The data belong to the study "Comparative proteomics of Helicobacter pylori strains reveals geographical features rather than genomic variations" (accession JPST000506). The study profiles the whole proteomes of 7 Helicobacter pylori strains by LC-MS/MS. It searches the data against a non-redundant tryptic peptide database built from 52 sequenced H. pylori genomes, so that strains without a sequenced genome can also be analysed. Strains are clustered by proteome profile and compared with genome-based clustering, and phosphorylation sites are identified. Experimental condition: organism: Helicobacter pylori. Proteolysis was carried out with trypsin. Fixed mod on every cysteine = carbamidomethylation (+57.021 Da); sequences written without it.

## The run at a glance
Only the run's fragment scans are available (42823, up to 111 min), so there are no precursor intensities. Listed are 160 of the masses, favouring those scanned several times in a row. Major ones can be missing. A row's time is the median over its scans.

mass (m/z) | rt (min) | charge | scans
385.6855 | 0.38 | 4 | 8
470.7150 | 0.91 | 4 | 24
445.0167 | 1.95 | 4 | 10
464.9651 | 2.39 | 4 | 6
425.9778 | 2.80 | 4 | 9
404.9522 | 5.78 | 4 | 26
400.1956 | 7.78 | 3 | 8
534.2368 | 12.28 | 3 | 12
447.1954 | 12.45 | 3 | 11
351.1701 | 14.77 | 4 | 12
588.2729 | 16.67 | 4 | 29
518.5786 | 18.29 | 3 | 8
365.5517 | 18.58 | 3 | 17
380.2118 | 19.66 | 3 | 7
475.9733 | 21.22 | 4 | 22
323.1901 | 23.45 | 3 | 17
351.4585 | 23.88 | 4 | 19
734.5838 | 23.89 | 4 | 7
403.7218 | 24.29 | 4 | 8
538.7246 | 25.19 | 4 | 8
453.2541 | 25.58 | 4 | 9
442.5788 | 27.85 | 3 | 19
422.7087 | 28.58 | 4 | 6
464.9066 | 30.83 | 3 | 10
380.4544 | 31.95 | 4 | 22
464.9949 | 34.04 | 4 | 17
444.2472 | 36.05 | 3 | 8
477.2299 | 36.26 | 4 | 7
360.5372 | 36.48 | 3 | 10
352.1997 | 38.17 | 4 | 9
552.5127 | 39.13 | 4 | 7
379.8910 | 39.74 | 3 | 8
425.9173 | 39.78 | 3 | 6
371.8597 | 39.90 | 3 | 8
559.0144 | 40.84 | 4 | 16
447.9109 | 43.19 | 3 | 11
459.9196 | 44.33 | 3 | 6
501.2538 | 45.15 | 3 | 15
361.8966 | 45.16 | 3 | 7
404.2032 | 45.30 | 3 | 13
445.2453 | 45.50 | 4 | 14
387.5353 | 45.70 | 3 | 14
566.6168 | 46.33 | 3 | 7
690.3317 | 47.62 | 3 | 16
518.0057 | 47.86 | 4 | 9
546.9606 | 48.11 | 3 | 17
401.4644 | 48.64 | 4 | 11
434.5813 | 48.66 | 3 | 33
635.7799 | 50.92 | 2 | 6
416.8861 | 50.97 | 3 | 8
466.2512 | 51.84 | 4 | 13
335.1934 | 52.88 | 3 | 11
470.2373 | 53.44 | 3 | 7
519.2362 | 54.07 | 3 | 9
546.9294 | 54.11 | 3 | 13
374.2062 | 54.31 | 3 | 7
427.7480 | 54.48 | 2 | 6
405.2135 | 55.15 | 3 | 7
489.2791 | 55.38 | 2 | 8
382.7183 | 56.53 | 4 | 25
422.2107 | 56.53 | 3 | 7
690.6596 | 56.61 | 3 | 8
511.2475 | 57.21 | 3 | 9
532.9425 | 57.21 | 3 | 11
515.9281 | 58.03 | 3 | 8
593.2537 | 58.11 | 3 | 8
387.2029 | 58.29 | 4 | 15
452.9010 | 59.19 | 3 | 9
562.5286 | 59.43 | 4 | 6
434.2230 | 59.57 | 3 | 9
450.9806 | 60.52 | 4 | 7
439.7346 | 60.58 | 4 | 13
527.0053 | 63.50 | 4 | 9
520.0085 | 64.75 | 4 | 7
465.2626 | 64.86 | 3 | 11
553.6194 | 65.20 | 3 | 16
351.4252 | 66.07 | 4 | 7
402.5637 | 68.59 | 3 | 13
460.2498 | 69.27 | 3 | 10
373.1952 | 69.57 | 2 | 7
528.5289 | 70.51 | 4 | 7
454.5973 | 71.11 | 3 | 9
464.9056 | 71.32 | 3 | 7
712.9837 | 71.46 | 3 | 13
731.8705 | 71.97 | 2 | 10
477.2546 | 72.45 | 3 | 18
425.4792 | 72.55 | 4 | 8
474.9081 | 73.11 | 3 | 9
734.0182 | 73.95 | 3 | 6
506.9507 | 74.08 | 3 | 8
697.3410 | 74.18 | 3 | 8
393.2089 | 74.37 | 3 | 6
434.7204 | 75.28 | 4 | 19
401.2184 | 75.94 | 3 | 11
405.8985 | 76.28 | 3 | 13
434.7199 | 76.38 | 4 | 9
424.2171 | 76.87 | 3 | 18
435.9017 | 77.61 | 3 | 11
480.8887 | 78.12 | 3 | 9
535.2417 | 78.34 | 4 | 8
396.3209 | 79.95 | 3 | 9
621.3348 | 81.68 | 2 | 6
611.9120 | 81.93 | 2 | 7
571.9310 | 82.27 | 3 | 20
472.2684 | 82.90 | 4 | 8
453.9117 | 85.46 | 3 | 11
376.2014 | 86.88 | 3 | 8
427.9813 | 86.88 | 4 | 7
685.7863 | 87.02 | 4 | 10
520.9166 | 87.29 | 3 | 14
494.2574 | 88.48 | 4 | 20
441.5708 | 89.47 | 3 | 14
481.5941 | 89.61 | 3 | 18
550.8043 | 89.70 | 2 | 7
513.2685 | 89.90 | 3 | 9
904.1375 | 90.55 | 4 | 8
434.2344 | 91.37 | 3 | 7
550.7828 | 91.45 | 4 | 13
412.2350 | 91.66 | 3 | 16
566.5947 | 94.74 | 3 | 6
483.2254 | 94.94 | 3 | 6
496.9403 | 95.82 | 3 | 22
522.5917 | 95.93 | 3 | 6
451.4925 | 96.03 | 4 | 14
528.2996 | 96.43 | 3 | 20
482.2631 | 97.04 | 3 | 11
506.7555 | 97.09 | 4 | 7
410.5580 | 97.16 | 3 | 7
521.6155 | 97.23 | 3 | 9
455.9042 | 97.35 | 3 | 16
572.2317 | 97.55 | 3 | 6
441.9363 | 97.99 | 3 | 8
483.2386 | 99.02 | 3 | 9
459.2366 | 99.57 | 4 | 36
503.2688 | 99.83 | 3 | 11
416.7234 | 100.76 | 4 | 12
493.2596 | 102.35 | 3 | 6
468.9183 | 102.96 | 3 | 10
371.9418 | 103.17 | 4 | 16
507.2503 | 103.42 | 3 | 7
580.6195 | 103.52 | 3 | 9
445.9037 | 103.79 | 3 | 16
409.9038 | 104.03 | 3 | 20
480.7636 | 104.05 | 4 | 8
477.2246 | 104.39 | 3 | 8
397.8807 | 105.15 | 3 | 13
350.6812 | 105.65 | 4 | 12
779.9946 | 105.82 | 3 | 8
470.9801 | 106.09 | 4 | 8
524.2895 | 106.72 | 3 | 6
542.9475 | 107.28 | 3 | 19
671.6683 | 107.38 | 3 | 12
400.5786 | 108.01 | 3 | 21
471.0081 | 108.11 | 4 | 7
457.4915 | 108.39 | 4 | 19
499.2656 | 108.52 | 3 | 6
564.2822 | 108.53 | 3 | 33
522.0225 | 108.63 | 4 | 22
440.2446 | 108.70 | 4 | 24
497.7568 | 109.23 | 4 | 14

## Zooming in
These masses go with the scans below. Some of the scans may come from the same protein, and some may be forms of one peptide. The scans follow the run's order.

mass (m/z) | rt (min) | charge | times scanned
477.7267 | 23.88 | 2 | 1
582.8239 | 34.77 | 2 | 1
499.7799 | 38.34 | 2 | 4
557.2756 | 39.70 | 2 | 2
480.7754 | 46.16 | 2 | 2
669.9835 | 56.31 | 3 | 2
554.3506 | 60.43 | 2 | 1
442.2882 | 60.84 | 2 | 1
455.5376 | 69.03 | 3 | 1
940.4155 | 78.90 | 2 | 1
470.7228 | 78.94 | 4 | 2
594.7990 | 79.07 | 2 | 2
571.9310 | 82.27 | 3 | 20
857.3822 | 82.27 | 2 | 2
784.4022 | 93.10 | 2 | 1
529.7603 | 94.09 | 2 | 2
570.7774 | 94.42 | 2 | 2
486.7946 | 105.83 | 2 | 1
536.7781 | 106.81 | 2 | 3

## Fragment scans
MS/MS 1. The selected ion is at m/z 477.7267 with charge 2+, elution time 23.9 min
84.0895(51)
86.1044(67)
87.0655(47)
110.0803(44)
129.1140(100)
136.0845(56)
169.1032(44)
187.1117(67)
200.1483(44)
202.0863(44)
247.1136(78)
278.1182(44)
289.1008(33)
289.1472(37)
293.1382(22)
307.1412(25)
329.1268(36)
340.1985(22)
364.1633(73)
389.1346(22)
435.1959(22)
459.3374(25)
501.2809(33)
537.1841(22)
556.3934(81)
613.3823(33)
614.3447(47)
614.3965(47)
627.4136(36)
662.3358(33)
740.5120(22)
Fragment assignments:
y2 +CK: 307.1412
y3 +G: 364.1633
y4 +A: 435.1959
y6 +NL: 662.3358
Match: EYNLAGCK
Certainty: fairly confident

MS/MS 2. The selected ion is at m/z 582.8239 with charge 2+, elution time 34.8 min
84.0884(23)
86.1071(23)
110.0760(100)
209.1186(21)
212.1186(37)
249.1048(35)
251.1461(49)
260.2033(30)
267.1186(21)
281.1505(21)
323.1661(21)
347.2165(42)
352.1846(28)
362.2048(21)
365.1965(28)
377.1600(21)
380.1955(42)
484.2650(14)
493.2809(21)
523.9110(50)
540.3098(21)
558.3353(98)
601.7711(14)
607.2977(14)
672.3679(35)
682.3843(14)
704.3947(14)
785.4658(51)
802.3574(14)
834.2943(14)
Fragment assignments:
y2 +IK: 260.2033
y6: 558.3353
y7 +N: 672.3679
y8 +L: 785.4658
b3 +LEH: 380.1955
b4 +L: 493.2809
y6-H2O: 540.3098
int HLN: 365.1965
Match: LEHLNPGGSIK
Certainty: fairly confident

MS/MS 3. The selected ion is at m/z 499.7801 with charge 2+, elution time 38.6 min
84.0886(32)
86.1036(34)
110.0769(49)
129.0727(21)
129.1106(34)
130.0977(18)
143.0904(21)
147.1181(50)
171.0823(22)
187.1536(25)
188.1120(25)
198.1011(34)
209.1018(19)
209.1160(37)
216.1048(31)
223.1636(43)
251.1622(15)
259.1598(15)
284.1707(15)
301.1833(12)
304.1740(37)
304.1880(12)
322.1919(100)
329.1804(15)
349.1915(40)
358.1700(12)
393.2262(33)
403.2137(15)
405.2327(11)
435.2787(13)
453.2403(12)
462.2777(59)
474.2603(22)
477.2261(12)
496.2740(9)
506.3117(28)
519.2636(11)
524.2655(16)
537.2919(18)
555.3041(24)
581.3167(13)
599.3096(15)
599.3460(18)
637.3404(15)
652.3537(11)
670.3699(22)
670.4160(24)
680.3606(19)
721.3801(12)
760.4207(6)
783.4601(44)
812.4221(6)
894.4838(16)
Fragment assignments:
y3 +AMK: 349.1915
y4 +I: 462.2777
y6 +AH: 670.3699
y7 +L: 783.4601
b3 +NTL: 329.1804
b5-H2O: 519.2636
a3: 301.1833
Match: NTLAHIAMK
Certainty: fairly confident

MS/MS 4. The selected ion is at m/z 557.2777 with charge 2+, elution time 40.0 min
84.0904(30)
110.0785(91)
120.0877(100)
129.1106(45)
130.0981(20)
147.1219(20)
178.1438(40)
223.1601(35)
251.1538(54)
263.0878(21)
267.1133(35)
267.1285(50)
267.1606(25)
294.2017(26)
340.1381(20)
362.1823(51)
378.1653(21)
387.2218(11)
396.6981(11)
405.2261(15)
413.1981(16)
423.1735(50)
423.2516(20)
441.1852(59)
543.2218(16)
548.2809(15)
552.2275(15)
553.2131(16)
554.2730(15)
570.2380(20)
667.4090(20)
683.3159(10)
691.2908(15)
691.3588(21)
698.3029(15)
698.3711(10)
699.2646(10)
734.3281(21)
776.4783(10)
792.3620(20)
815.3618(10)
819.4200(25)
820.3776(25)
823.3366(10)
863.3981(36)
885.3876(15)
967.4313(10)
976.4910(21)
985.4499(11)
Fragment assignments: nothing assigned
Match: unassigned

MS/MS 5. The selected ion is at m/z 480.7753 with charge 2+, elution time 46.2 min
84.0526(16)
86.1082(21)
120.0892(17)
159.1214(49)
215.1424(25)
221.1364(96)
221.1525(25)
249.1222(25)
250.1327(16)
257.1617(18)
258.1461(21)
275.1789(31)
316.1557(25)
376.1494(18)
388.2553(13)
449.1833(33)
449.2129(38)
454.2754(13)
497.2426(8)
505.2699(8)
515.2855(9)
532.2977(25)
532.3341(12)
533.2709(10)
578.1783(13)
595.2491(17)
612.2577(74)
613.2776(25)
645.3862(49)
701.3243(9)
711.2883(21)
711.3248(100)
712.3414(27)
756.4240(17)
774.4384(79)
Fragment assignments:
y3 +IQK: 388.2553
y6 +IGS: 645.3862
y7 +E: 774.4384
b3 +SVE: 316.1557
y2-H2O: 257.1617
y2-NH3: 258.1461
y5-NH3: 515.2855
y7-H2O: 756.4240
Match: SVEIGSIQK
Certainty: fairly confident

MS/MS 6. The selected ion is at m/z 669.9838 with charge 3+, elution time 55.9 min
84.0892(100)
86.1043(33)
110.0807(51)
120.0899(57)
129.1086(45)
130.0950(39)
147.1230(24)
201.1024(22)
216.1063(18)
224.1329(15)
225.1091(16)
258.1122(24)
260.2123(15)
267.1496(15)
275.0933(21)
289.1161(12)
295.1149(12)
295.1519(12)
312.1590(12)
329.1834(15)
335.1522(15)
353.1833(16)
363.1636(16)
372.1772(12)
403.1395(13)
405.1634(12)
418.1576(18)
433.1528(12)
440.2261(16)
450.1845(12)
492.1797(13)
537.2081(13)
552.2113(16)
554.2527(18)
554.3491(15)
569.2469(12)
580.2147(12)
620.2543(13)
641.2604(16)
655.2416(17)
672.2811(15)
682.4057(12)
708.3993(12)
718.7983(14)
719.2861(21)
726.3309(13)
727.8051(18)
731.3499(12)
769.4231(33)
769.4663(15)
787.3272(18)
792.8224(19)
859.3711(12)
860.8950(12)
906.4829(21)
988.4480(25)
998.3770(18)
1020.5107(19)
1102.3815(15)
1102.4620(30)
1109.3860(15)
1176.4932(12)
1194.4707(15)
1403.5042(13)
Fragment assignments:
y5: 682.4057
y6 +S: 769.4231
y7 +H: 906.4829
y8 +N: 1020.5107
b3 +KAE: 329.1834
b7: 859.3711
b9 +EN: 1102.4620
b10(2+) +H: 620.2543
b12(2+) +SQ: 727.8051
b3-NH3: 312.1590
b5-NH3: 554.2527
b12-H2O(2+): 718.7983
b12-NH3(2+): 719.2861
b13-NH3(2+): 792.8224
int SQF: 363.1636
int QNC: 403.1395
Match: KAEQNCQENHSQFFIK
Certainty: fairly confident

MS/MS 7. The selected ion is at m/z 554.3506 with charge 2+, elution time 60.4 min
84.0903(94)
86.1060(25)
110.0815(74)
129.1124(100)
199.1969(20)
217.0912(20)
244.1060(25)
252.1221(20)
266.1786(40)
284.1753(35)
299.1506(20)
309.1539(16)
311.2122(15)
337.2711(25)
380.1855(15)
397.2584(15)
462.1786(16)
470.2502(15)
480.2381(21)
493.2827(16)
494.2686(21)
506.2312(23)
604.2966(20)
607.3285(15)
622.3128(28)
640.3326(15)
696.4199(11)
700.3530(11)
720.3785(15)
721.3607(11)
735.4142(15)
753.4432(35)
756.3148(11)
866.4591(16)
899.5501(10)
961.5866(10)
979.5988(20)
Fragment assignments:
y2 +HK: 284.1753
y3 +L: 397.2584
y8: 979.5988
b8: 961.5866
y4-NH3: 494.2686
y6-H2O: 735.4142
Match: KLILENLHK
Certainty: fairly confident

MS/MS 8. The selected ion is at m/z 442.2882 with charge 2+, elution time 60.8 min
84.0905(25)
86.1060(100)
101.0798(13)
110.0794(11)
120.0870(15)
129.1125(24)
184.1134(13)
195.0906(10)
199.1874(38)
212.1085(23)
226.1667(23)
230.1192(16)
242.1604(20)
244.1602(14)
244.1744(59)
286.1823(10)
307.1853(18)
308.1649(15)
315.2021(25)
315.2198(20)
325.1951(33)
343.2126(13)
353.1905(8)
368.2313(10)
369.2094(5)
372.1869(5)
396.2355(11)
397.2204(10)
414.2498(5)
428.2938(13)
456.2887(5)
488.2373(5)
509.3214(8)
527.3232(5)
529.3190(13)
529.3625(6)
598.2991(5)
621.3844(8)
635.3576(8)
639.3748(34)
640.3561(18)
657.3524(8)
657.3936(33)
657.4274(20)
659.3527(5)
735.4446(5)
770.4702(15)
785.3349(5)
Fragment assignments:
y3 +APK: 315.2021
y4 +L: 428.2938
y6 +QT: 657.3936
y7 +L: 770.4702
b4: 456.2887
y6-H2O: 639.3748
y6-NH3: 640.3561
Match: LLQTLAPK
Certainty: fairly confident

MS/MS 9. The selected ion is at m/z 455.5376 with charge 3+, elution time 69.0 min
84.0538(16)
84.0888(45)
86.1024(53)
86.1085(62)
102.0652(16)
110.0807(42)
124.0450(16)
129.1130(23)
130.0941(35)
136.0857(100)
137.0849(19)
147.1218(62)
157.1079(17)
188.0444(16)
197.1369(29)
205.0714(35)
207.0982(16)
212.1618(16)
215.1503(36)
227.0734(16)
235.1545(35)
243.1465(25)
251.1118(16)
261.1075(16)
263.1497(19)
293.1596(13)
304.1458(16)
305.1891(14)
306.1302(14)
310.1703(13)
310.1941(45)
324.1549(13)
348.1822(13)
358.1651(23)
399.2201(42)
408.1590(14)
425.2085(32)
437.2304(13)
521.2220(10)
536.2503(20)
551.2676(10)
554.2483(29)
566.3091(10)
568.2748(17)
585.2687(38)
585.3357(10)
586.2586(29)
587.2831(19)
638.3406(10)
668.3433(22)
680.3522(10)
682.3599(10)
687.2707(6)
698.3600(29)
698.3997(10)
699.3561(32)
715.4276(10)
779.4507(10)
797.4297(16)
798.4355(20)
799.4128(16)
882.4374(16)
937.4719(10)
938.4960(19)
Fragment assignments:
y3 +ASF: 324.1549
y6 +FGG: 585.2687
y7 +L: 698.3600
y8 +V: 797.4297
b3 +MEF: 408.1590
y7-H2O: 680.3522
Match: MEFCVLFGGASF
Certainty: tentative

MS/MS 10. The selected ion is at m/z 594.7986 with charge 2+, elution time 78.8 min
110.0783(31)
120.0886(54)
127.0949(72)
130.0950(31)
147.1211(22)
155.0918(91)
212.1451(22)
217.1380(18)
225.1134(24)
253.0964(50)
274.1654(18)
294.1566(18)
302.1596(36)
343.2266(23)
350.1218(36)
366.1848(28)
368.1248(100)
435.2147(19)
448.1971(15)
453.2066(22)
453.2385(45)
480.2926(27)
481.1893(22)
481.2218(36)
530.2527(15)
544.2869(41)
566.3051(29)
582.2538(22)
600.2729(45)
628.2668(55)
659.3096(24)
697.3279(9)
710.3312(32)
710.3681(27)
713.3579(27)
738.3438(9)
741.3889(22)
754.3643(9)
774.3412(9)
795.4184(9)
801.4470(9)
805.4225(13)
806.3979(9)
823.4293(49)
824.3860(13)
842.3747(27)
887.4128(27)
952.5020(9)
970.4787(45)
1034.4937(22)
Fragment assignments:
y4: 544.2869
y5 +D: 659.3096
y6 +D: 774.3412
y7 +I: 887.4128
y8 +F: 1034.4937
b5: 530.2527
y7-H2O(2+): 435.2147
Match: GPFIDDHLM[Oxidation]K
Certainty: fairly confident

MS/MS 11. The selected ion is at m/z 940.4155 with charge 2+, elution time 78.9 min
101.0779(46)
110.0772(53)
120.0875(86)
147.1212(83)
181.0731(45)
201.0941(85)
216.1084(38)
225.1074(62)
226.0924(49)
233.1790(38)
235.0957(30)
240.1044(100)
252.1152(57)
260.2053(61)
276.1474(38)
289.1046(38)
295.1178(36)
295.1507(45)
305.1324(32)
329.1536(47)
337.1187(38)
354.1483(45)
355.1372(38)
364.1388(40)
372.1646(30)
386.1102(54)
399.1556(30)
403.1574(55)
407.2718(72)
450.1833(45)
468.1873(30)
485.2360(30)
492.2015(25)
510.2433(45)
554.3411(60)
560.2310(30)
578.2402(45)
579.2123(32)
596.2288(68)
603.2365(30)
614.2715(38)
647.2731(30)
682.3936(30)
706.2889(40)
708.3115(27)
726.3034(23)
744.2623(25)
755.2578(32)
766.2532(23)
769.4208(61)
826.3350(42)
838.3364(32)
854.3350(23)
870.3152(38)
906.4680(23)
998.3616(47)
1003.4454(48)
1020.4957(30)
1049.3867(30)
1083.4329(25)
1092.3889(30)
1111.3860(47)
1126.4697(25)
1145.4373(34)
Relative to scan 6, the neutral mass is about 128.11 Da lighter. Shared peaks include scan 6's y5, y6 and y7.
Fragment assignments:
y3 +FIK: 407.2718
y4 +F: 554.3411
y5 +Q: 682.3936
y6 +S: 769.4208
y7 +H: 906.4680
Match: AEQNCQENHSQFFIK
Certainty: fairly confident

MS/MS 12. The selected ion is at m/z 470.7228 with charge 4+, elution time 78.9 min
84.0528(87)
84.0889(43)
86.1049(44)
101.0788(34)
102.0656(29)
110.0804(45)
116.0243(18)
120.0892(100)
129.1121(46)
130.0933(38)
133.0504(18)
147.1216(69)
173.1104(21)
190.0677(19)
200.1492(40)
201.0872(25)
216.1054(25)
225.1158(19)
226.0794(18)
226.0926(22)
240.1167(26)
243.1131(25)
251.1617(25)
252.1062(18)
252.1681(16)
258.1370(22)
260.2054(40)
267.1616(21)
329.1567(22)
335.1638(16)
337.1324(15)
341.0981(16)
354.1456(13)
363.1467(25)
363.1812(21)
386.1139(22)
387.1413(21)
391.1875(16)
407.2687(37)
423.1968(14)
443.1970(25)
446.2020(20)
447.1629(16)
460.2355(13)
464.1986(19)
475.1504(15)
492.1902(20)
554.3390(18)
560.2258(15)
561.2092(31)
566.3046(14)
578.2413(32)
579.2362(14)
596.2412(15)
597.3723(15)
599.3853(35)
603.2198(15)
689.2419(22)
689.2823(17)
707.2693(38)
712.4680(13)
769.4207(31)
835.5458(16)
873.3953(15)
The same neutral mass as scan 11, in a different charge state and at about the same time. Shared peaks include that scan's y3, y4 and y6.
Fragment assignments:
y3 +FIK: 407.2687
y4 +F: 554.3390
y6 +SQ: 769.4207
b2 +AE: 201.0872
b4 +QN: 443.1970
b5 +C: 603.2198
Match: AEQNCQENHSQFFIK
Certainty: fairly confident

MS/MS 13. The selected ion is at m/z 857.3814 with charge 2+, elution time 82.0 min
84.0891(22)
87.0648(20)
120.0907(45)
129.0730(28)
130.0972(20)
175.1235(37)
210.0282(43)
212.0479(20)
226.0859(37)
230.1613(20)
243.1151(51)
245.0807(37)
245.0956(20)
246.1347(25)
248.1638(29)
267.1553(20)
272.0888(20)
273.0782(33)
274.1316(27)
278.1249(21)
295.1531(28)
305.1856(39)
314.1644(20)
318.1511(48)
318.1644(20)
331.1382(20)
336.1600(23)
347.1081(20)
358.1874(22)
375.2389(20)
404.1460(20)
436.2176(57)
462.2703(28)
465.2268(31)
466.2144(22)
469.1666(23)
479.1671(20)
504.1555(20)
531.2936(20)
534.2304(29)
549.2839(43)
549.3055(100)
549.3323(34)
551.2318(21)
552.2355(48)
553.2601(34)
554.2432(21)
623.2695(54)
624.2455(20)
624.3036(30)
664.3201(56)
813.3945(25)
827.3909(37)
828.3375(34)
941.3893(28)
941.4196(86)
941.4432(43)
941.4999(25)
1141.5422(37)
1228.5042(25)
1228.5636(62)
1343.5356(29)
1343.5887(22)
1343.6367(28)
Fragment assignments:
y3 +SRL: 375.2389
y4 +S: 462.2703
y5 +S: 549.3055
y6 +D: 664.3201
y7 +Y: 827.3909
y8 +N: 941.4432
y10 +SI: 1141.5422
y11 +S: 1228.5636
y12 +D: 1343.5887
y5-H2O: 531.2936
b3-NH3: 226.0859
b5-NH3: 469.1666
Match: GANQDSSINYDSSSRL
Certainty: confident

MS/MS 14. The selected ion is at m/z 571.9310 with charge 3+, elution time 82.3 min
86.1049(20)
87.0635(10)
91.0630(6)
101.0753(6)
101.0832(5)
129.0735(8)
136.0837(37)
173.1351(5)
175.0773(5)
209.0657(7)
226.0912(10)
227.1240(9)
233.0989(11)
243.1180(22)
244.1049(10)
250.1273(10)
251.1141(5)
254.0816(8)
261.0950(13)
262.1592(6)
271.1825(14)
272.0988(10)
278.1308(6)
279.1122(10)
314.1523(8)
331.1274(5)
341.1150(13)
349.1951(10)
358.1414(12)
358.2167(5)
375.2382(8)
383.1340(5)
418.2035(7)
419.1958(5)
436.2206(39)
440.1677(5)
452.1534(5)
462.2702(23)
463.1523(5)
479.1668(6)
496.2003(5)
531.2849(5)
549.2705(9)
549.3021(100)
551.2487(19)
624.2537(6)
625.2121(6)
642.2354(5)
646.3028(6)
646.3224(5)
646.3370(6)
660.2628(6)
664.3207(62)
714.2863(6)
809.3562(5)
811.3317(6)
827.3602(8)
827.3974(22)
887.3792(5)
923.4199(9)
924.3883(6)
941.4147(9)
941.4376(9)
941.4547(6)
Same neutral mass as scan 13, at another charge and at about the same time. Shared peaks include scan 13's y3, y4, y5, y7 and y8.
Fragment assignments:
y3 +SRL: 375.2382
y4 +S: 462.2702
y5 +S: 549.3021
y7 +YD: 827.3974
y8 +N: 941.4376
b7: 660.2628
y6-H2O: 646.3224
y8-H2O: 923.4199
int QDS: 331.1274
Match: GANQDSSINYDSSSRL
Certainty: fairly confident

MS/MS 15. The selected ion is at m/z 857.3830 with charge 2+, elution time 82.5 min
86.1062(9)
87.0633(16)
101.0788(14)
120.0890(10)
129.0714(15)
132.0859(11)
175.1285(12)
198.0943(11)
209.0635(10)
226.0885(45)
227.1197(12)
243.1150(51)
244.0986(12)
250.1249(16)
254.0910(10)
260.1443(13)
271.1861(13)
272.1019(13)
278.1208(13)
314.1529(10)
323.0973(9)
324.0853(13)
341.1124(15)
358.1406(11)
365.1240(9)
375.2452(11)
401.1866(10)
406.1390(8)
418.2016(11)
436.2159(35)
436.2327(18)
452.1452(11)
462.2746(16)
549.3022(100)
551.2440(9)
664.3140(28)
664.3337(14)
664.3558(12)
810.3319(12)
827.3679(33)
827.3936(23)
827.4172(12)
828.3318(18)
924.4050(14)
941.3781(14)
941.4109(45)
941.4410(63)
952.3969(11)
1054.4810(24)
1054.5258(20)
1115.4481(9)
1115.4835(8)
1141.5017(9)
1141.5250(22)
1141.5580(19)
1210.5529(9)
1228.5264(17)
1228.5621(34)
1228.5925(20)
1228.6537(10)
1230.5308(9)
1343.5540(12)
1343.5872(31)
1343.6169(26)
The same precursor as scan 13. The peaks in common include that scan's y4, y5, y6, y7, y8, y10 and y12.
Fragment assignments:
y4: 462.2746
y5 +S: 549.3022
y6 +D: 664.3337
y7 +Y: 827.3936
y8 +N: 941.4410
y9 +I: 1054.5258
y10 +S: 1141.5580
y11 +S: 1228.5925
y12 +D: 1343.6169
b3 +GAN: 243.1150
y8-NH3: 924.4050
int NQD: 358.1406
Match: GANQDSSINYDSSSRL
Certainty: confident

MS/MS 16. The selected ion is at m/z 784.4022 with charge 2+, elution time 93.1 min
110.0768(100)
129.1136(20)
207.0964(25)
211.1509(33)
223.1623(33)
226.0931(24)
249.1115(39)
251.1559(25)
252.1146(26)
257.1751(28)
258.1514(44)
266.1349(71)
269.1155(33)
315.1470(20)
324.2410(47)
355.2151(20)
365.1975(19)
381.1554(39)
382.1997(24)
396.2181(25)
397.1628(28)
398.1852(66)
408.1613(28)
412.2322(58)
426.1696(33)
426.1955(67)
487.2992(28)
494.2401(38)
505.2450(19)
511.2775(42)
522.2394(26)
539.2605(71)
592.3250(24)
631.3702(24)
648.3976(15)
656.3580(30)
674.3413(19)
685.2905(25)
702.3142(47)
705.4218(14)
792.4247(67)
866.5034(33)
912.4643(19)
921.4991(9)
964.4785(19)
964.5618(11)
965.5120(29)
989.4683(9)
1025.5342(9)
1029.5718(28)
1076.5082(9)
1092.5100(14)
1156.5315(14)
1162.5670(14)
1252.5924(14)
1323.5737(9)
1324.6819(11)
Fragment assignments:
y3 +HQK: 412.2322
y5 +LM: 656.3580
y7 +PI: 866.5034
y8 +Y: 1029.5718
b4: 426.1696
b5 +L: 539.2605
b6 +Y: 702.3142
b8 +PI: 912.4643
b9 +L: 1025.5342
b4-H2O: 408.1613
b5-NH3: 522.2394
b6-NH3: 685.2905
int NHL: 365.1975
Match: SSNHLYPILMHQK
Certainty: confident

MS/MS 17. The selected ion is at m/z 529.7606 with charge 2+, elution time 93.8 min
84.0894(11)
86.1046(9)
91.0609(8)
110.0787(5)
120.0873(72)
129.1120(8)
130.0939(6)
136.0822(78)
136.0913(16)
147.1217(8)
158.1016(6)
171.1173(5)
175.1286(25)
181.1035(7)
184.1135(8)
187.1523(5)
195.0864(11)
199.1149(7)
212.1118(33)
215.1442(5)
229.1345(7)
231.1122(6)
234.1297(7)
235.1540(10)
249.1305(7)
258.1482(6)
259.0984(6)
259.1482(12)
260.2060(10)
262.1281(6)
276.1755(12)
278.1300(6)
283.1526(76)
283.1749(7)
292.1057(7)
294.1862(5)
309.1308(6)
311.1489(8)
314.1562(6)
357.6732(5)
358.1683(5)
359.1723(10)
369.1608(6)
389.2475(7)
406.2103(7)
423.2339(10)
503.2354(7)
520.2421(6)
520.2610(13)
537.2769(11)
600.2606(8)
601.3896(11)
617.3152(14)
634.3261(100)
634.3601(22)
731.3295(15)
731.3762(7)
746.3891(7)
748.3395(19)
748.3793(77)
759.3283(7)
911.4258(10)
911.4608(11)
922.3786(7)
Fragment assignments:
y3 +FTR: 423.2339
y4 +N: 537.2769
y5 +P: 634.3261
y6 +N: 748.3793
y7 +Y: 911.4258
y3-NH3: 406.2103
y4-NH3: 520.2421
y5-NH3: 617.3152
int PNF: 359.1723
immonium R: 129.1120
Match: FYNPNFTR
Certainty: confident

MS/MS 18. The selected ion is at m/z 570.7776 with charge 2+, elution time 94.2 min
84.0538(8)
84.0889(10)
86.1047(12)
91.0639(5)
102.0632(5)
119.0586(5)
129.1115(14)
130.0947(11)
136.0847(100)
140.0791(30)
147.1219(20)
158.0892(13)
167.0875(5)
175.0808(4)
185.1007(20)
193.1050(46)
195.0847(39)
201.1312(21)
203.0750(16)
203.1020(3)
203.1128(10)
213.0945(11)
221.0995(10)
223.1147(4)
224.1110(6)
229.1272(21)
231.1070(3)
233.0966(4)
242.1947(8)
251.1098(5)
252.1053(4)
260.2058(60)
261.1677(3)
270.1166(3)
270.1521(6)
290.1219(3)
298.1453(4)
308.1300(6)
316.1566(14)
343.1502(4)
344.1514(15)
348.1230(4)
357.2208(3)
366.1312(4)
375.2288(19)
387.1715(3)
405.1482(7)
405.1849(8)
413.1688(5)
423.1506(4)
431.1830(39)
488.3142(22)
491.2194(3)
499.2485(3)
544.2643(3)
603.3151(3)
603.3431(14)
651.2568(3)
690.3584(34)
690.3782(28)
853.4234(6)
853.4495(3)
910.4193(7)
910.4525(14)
Fragment assignments:
y3 +DLK: 375.2288
y4 +L: 488.3142
y5 +D: 603.3431
y6 +S: 690.3584
y7 +Y: 853.4234
y8 +G: 910.4525
y3-H2O: 357.2208
a2: 203.1020
Match: ETGYSDLDLK
Certainty: fairly confident

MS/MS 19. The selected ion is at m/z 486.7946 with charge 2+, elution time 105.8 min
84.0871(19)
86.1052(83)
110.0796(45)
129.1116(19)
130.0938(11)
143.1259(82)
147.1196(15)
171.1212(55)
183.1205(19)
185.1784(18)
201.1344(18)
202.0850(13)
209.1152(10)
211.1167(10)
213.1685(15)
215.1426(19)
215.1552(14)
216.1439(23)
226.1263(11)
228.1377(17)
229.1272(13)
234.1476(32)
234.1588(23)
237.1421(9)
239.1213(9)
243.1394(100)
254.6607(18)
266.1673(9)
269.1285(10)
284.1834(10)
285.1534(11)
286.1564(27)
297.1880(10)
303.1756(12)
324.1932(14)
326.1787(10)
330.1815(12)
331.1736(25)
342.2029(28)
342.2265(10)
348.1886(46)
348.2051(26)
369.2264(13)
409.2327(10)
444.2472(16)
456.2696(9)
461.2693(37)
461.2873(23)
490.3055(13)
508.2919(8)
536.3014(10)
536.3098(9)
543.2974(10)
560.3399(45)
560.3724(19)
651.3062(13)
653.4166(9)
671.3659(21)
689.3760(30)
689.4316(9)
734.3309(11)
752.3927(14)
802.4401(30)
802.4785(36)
Fragment assignments:
y2 +SK: 234.1476
y3 +N: 348.1886
y4 +L: 461.2693
y5 +V: 560.3399
y6 +E: 689.3760
y7 +L: 802.4785
y3-H2O: 330.1815
y4-NH3: 444.2472
y6-H2O: 671.3659
Match: AVLEVLNSK
Certainty: confident

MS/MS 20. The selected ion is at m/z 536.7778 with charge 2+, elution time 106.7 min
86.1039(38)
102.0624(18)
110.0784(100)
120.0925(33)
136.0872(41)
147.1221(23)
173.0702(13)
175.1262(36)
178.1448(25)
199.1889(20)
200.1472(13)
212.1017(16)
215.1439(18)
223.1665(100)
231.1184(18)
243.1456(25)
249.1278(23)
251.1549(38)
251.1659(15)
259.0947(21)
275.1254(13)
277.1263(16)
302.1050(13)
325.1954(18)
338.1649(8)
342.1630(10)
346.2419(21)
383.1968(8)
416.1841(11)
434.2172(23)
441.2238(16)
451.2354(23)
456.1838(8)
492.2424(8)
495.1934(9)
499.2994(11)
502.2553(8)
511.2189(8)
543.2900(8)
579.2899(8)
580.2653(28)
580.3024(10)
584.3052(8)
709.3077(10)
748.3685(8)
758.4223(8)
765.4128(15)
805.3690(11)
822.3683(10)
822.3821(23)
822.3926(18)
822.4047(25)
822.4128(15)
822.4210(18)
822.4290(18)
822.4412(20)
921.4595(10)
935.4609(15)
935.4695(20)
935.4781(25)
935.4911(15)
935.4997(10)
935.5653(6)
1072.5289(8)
Fragment assignments:
y3 +FER: 451.2354
y4 +E: 580.2653
y5 +E: 709.3077
y6 +L: 822.4047
y7 +L: 935.4781
b2 +HL: 251.1549
y6-NH3: 805.3690
Match: HLLEEFER
Certainty: fairly confident

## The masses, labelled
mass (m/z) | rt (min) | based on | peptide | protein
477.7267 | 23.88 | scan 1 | EYNLAGCK | ddl
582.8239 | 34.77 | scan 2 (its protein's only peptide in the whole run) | LEHLNPGGSIK | Cysteine synthase (A0A518YGQ5) (rests on one peptide)
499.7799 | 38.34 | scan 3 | NTLAHIAMK | rplJ
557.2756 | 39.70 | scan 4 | no label | -
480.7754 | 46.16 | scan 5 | SVEIGSIQK | a variant or close relative of pseC
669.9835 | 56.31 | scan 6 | KAEQNCQENHSQFFIK | DUF874 family protein (A0A496HA05)
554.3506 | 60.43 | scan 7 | KLILENLHK | pseC
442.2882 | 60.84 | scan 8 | LLQTLAPK | hsdS4/5
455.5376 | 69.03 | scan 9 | MEFCVLFGGASF (only a guess) | ddl, if the peptide is right
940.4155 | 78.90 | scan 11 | AEQNCQENHSQFFIK | DUF874 family protein (A0A496HA05)
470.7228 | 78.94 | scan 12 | AEQNCQENHSQFFIK | DUF874 family protein (A0A496HA05)
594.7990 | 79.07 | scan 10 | GPFIDDHLM[Oxidation]K | rpsS
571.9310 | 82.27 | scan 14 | GANQDSSINYDSSSRL | CopG family transcriptional regulator (A0AB37V0A3)
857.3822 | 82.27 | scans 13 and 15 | GANQDSSINYDSSSRL | CopG family transcriptional regulator (A0AB37V0A3)
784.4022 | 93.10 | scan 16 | SSNHLYPILMHQK | pseC
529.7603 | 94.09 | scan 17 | FYNPNFTR | Peptidase (A0A1A9HDN1)
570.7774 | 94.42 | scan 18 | ETGYSDLDLK | rplJ
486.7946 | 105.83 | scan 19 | AVLEVLNSK | pseC
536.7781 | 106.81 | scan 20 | HLLEEFER | M3 family oligoendopeptidase (A0A7K1NZH6)

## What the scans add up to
- Scans 3 and 18: 2 peptides of Large ribosomal subunit protein uL10 (rplJ, P56036). These scans cover residues 59-77 of its 164 residues.
- Scans 5, 7, 16 and 19: 4 peptides of UDP-4-amino-4,6-dideoxy-N-acetyl-beta-L-altrosamine transaminase (pseC, A0A7K1P253) or of its close relatives.
- Scans 6, 11 and 12: 2 peptides of DUF874 family protein (DD751_00975, A0A496HA05). These scans cover residues 185-200 of its 367 residues.